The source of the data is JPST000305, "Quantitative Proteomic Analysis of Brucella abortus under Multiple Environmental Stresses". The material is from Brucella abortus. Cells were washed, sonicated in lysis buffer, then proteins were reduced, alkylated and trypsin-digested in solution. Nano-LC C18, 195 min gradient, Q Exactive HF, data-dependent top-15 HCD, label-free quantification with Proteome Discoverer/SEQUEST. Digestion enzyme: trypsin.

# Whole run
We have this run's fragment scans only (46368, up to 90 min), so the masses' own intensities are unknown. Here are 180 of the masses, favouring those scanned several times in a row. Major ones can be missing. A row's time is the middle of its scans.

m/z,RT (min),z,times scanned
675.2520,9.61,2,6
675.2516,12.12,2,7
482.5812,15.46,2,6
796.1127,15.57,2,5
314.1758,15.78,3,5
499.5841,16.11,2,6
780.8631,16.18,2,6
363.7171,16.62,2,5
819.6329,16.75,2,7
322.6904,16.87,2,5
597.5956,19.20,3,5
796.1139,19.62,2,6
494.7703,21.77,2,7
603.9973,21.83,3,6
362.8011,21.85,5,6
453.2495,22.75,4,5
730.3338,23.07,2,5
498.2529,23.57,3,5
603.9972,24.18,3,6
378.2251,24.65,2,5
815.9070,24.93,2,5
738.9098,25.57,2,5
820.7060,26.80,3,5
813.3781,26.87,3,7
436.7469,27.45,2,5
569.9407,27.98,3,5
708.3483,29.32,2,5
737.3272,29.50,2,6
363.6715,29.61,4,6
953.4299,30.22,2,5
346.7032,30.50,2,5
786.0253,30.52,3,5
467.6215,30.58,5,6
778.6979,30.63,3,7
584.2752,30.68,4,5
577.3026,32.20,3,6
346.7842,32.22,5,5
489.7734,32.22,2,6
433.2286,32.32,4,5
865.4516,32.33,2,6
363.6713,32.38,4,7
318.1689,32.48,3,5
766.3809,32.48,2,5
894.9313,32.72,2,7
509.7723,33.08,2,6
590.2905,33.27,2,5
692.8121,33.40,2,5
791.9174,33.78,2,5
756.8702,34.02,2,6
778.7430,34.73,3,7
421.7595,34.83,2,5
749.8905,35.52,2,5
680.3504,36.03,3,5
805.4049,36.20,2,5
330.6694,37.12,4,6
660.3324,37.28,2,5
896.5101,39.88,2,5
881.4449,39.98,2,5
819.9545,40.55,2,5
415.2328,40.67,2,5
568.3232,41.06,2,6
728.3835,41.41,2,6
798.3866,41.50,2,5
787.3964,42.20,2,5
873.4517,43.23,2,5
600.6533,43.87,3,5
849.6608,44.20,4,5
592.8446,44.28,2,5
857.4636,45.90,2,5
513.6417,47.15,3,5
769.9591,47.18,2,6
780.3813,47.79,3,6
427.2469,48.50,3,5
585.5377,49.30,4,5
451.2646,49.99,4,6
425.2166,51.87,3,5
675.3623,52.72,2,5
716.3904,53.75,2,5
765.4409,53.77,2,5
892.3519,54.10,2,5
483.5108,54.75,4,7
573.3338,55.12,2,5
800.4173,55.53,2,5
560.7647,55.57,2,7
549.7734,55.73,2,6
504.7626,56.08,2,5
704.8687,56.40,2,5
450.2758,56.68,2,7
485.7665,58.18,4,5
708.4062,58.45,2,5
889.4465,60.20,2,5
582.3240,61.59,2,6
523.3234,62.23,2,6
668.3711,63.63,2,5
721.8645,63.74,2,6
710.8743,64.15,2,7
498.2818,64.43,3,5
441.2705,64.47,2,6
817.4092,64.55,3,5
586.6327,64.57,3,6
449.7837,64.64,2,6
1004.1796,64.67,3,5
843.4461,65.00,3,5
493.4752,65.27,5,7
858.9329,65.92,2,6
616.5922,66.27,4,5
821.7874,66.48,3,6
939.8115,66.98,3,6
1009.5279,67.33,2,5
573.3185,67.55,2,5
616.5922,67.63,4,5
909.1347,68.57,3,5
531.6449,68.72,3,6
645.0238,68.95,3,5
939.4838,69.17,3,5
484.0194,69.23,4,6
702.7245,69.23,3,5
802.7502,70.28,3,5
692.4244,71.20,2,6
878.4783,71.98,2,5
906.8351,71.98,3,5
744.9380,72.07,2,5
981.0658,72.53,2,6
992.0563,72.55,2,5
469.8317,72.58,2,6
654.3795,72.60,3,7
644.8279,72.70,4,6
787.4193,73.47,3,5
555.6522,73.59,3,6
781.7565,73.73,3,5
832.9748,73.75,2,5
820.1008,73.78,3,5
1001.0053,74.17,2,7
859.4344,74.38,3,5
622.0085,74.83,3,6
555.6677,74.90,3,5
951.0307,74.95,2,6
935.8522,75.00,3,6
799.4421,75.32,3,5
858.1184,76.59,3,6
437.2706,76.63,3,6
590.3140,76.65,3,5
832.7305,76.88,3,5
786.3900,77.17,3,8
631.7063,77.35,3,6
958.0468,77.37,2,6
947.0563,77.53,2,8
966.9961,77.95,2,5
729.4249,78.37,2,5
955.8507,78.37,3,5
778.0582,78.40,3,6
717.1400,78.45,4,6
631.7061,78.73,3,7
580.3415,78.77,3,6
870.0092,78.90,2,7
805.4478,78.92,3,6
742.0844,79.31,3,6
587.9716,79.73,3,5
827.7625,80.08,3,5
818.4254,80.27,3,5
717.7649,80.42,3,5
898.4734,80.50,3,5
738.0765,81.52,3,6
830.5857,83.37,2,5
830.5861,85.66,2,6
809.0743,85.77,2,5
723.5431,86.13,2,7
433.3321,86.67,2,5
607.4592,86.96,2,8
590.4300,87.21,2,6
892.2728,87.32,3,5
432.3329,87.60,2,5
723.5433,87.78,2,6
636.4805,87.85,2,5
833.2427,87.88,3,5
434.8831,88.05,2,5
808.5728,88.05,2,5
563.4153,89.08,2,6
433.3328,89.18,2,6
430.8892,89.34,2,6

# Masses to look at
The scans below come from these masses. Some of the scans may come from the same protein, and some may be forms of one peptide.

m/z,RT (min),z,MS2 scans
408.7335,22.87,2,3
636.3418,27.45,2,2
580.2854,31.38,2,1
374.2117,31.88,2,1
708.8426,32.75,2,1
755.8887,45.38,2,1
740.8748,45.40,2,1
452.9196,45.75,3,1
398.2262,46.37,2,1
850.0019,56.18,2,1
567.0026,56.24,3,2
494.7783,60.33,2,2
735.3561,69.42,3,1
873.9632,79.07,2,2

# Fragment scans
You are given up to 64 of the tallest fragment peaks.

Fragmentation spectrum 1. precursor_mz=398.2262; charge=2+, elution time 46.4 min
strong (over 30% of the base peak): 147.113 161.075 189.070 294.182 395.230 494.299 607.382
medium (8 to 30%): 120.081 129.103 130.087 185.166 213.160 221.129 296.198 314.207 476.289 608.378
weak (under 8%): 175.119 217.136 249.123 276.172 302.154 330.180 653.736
Candidate: GMLVTFK
ID confidence: 0.99
Fragment assignments:
- 147.11: y1
- 294.18: y2
- 395.23: y3
- 494.30: y4
- 607.38: y5
- 189.07: b2
- 302.15: b3
- 129.10: y1-H2O
- 130.09: y1-NH3
- 276.17: y2-H2O
- 476.29: y4-H2O
- 161.08: a2
- 185.17: internal LV-CO
- 213.16: internal LV
- 221.13: internal TF-CO
- 249.12: internal TF
- 296.20: internal LVT-H2O
- 314.21: internal LVT
- 120.08: imm. F

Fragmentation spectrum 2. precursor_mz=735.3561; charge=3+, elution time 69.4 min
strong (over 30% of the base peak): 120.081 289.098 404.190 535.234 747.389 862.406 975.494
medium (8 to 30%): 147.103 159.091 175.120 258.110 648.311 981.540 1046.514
Candidate: EQVTSPN[+0.9840]GTTAAALDVLMGGDR
ID confidence: 0.90
Fragment assignments:
- 175.12: y1
- 404.19: y4
- 535.23: y5
- 648.31: y6
- 747.39: y7
- 862.41: y8
- 975.49: y9
- 1046.51: y10
- 258.11: b2

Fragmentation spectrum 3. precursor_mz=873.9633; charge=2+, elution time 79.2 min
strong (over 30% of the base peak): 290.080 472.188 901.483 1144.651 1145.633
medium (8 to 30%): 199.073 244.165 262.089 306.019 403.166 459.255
Candidate: C[+57.0215]ELSLPPFFLIADPK
ID confidence: 0.90
Fragment assignments:
- 244.17: y2
- 1144.65: y10
- 290.08: b2
- 403.17: b3
- 472.19: b4-H2O
- 262.09: a2

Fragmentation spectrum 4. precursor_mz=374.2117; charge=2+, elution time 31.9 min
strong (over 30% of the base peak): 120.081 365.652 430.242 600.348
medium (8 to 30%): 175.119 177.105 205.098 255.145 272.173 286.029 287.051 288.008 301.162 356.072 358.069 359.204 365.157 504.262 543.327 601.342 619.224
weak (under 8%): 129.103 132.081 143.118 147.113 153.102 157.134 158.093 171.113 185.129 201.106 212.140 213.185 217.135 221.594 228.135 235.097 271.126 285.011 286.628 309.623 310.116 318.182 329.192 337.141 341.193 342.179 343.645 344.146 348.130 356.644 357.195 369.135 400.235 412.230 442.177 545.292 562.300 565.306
Candidate: FGIASPR
ID confidence: 0.99
Fragment assignments:
- 175.12: y1
- 272.17: y2
- 359.20: y3
- 430.24: y4
- 543.33: y5
- 600.35: y6
- 205.10: b2
- 318.18: b3
- 158.09: y1-NH3
- 255.15: y2-NH3
- 341.19: y3-H2O
- 342.18: y3-NH3
- 412.23: y4-H2O
- 177.11: a2
- 143.12: internal GI-CO
- 157.13: internal IA-CO
- 171.11: internal GI
- 185.13: internal IA
- 120.08: imm. F

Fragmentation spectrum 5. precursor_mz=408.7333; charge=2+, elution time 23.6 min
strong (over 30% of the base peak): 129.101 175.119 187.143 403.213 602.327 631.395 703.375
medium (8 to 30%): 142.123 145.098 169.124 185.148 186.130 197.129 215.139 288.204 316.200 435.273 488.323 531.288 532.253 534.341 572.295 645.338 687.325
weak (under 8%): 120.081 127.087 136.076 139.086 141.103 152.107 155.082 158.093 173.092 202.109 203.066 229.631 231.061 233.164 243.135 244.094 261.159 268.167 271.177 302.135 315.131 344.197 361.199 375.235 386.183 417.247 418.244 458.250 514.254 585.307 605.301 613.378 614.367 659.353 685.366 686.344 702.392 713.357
Candidate: ITANELR
ID confidence: 0.99
Fragment assignments:
- 175.12: y1
- 288.20: y2
- 417.25: y3
- 531.29: y4
- 602.33: y5
- 703.38: y6
- 215.14: b2
- 158.09: y1-NH3
- 271.18: y2-NH3
- 685.37: y6-H2O
- 686.34: y6-NH3
- 197.13: b2-H2O
- 268.17: b3-H2O
- 187.14: a2
- 315.13: internal ANE

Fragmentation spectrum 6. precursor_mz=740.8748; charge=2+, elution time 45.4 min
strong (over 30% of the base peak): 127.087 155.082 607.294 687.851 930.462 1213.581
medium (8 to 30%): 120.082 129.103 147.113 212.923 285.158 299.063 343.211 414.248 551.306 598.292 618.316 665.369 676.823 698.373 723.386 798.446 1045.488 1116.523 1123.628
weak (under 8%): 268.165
Candidate: GPLPADTMFHAPAR
ID confidence: 0.99
Fragment assignments:
- 343.21: y3
- 414.25: y4
- 551.31: y5
- 698.37: y6
- 930.46: y8
- 1045.49: y9
- 1116.52: y10
- 1213.58: y11
- 607.29: y11++
- 155.08: b2
- 268.17: b3
- 598.29: y11-H2O++
- 127.09: a2
- 120.08: imm. F

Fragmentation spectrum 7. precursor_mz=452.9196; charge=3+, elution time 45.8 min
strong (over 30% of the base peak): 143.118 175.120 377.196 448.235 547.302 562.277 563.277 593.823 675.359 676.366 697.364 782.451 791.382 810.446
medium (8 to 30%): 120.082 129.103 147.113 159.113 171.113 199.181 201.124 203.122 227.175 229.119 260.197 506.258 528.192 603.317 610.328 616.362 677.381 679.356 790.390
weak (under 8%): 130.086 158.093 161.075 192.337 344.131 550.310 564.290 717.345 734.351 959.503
Candidate: GIARPDSLVAAMR
ID confidence: 0.99
Fragment assignments:
- 175.12: y1
- 377.20: y3
- 448.24: y4
- 547.30: y5
- 959.50: y9
- 593.82: y11++
- 171.11: b2
- 610.33: b6
- 697.36: b7
- 810.45: b8
- 158.09: y1-NH3
- 679.36: b7-H2O
- 143.12: a2
- 782.45: a8
- 201.12: internal SL

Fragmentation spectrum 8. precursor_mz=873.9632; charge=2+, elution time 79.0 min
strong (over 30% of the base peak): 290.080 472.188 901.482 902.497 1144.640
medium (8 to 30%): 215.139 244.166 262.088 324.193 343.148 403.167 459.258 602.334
Same precursor as scan 3 and at about the same time. The peaks in common include scan 3's b2, b3, y2 and y10.
Candidate: C[+57.0215]ELSLPPFFLIADPK
ID confidence: 0.90
Fragment assignments:
- 244.17: y2
- 1144.64: y10
- 290.08: b2
- 403.17: b3
- 472.19: b4-H2O
- 262.09: a2
- 602.33: internal PPFFL

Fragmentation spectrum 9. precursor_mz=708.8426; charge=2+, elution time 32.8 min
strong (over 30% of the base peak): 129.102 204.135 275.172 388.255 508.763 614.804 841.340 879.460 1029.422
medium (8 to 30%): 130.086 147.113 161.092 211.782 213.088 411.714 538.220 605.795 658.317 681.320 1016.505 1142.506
Candidate: TSPDHGTAFDIAGK
ID confidence: 0.99
Fragment assignments:
- 147.11: y1
- 204.14: y2
- 275.17: y3
- 388.26: y4
- 411.71: y8++
- 879.46: y9
- 1016.51: y10
- 508.76: y10++
- 614.80: y12++
- 658.32: y13++
- 538.22: b5
- 1029.42: b10
- 1142.51: b11
- 129.10: y1-H2O
- 130.09: y1-NH3
- 605.80: y12-H2O++
- 161.09: a2
- 213.09: internal PD

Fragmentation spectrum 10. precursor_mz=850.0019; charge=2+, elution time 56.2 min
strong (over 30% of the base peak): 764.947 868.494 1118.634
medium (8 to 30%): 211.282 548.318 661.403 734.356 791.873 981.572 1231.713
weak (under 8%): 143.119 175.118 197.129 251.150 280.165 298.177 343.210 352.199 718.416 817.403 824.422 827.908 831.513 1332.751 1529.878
Candidate: AVPVTIHIPLSEVPAR
ID confidence: 0.99
Fragment assignments:
- 175.12: y1
- 343.21: y3
- 868.49: y8
- 981.57: y9
- 1118.63: y10
- 1231.71: y11
- 1332.75: y12
- 764.95: y14++
- 718.42: b7
- 831.51: b8
- 143.12: a2
- 197.13: internal VP
- 251.15: internal IH
- 280.17: internal PVT-H2O
- 298.18: internal PVT
- 352.20: internal TIH
- 548.32: internal PVTIH
- 661.40: internal PVTIHI

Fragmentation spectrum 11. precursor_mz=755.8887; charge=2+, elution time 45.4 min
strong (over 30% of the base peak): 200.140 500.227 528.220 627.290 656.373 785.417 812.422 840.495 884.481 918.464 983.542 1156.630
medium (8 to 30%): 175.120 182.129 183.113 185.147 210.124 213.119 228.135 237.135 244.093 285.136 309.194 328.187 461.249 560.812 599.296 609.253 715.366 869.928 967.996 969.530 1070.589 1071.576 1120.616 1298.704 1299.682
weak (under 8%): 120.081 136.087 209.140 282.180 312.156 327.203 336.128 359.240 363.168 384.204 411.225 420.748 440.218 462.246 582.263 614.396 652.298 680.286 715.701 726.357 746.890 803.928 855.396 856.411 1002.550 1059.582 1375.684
Candidate: AGDFHVVEPAEALR
ID confidence: 0.99
Fragment assignments:
- 175.12: y1
- 359.24: y3
- 656.37: y6
- 785.42: y7
- 884.48: y8
- 983.54: y9
- 1120.62: y10
- 560.81: y10++
- 244.09: b3
- 528.22: b5
- 627.29: b6
- 726.36: b7
- 855.40: b8
- 384.20: y7-H2O++
- 500.23: a5
- 599.30: a6
- 746.89: parent-H2O++
- 120.08: imm. F
Likely interfering peptide: VIDLTEPETLRPK, charge 2, m/z 755.93; its peaks: b3 328.19, y5 614.40, y7 840.50, y9 1070.59, y11 1298.70

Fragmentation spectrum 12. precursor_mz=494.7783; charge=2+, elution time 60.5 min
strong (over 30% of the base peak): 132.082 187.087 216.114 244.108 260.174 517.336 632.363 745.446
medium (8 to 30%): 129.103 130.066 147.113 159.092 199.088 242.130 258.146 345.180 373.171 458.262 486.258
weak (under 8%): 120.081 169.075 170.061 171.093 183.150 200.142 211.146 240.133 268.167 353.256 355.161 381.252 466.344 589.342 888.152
Candidate: GWLDSGILK
ID confidence: 0.99
Fragment assignments:
- 147.11: y1
- 517.34: y5
- 632.36: y6
- 745.45: y7
- 244.11: b2
- 129.10: y1-H2O
- 216.11: a2
- 240.13: internal SGI-H2O
- 258.15: internal SGI
- 373.17: internal LDSG
- 159.09: imm. W

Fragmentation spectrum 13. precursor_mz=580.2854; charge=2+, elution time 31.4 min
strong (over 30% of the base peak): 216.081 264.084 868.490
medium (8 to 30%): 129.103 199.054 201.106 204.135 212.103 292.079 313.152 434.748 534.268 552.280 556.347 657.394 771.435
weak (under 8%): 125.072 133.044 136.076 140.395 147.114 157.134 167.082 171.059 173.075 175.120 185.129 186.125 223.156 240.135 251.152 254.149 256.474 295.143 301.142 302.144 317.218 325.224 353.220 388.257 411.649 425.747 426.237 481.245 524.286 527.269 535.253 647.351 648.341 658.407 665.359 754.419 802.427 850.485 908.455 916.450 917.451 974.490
Candidate: C[+57.0215]MPNTPAAIGK
ID confidence: 0.99
Fragment assignments:
- 147.11: y1
- 204.14: y2
- 317.22: y3
- 388.26: y4
- 556.35: y6
- 657.39: y7
- 771.44: y8
- 868.49: y9
- 434.75: y9++
- 292.08: b2
- 129.10: y1-H2O
- 186.13: y2-H2O
- 754.42: y8-NH3
- 850.49: y9-H2O
- 425.75: y9-H2O++
- 426.24: y9-NH3++
- 133.04: a1
- 264.08: a2
- 157.13: internal AI-CO
- 185.13: internal AI
- 212.10: internal PN
- 240.14: internal PAA
- 295.14: internal PNT-H2O
- 313.15: internal PNT
- 353.22: internal PAAI
- 481.25: internal PNTPA
- 552.28: internal PNTPAA

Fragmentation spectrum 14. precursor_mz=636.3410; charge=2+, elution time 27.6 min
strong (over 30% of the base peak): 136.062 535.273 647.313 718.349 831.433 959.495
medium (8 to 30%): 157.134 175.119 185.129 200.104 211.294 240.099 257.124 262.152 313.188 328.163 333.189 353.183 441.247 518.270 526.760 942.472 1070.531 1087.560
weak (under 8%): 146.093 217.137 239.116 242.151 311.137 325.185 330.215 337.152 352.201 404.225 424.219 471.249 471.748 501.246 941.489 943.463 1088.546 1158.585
Candidate: LAQQLAENAASR
ID confidence: 0.99
Fragment assignments:
- 175.12: y1
- 262.15: y2
- 333.19: y3
- 404.23: y4
- 518.27: y5
- 647.31: y6
- 718.35: y7
- 831.43: y8
- 959.50: y9
- 1087.56: y10
- 1158.59: y11
- 185.13: b2
- 313.19: b3
- 441.25: b4
- 501.25: y5-NH3
- 941.49: y9-H2O
- 942.47: y9-NH3
- 471.25: y9-H2O++
- 1070.53: y10-NH3
- 535.27: y10-H2O++
- 424.22: b4-NH3
- 157.13: a2
- 200.10: internal AQ
- 242.15: internal QL
- 257.12: internal QQ
- 328.16: internal AQQ
- 471.75: y9-H2O++ 13C

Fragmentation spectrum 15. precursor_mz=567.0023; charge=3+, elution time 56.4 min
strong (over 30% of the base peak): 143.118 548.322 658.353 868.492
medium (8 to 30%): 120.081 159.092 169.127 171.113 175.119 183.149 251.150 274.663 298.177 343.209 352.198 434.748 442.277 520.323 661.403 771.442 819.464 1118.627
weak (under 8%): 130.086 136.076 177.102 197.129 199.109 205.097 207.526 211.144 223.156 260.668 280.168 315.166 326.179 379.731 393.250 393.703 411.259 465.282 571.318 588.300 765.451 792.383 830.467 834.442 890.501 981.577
The same neutral mass as scan 10, in a different charge state and at about the same time. Recurring here: scan 10's y1, y3, y8, y9 and y10.
Candidate: AVPVTIHIPLSEVPAR
ID confidence: 0.99
Fragment assignments:
- 175.12: y1
- 343.21: y3
- 442.28: y4
- 571.32: y5
- 658.35: y6
- 771.44: y7
- 868.49: y8
- 434.75: y8++
- 981.58: y9
- 1118.63: y10
- 171.11: b2
- 326.18: y3-NH3
- 143.12: a2
- 183.15: internal IP-CO
- 197.13: internal VP
- 211.14: internal IP
- 223.16: internal IH-CO
- 251.15: internal IH
- 280.17: internal PVT-H2O
- 298.18: internal PVT
- 352.20: internal TIH
- 411.26: internal PVTI
- 465.28: internal TIHI
- 548.32: internal PVTIH
- 661.40: internal PVTIHI

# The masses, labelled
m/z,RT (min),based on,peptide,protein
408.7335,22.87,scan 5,ITANELR,pdxA
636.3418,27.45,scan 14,LAQQLAENAASR,pdxA
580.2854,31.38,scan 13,C[+57.0215]MPNTPAAIGK,proC
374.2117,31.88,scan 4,FGIASPR,pdxA
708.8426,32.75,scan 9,TSPDHGTAFDIAGK,pdxA
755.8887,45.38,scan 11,AGDFHVVEPAEALR,proC
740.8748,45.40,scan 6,GPLPADTMFHAPAR,pdxA
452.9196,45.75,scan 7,GIARPDSLVAAMR,pdxA
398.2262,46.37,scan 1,GMLVTFK,proC
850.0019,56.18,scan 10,AVPVTIHIPLSEVPAR,pdxA
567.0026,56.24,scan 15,AVPVTIHIPLSEVPAR,pdxA
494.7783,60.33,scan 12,GWLDSGILK,proC
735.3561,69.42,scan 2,EQVTSPN[+0.9840]GTTAAALDVLMGGDR,proC
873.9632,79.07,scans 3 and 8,C[+57.0215]ELSLPPFFLIADPK,pdxA

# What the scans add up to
- Scans 1, 2, 11, 12 and 13: 5 peptides of Pyrroline-5-carboxylate reductase (proC, Q578R1). These scans cover residues 20-42, 118-135 and 228-249 of its 271 residues.
- Scans 3, 4, 5, 6, 7, 8, 9, 10, 14 and 15: 8 peptides of 4-hydroxythreonine-4-phosphate dehydrogenase (pdxA, Q57E57). These scans cover residues 32-46, 170-185, 197-203, 206-212, 252-265 and 303-341 of its 343 residues.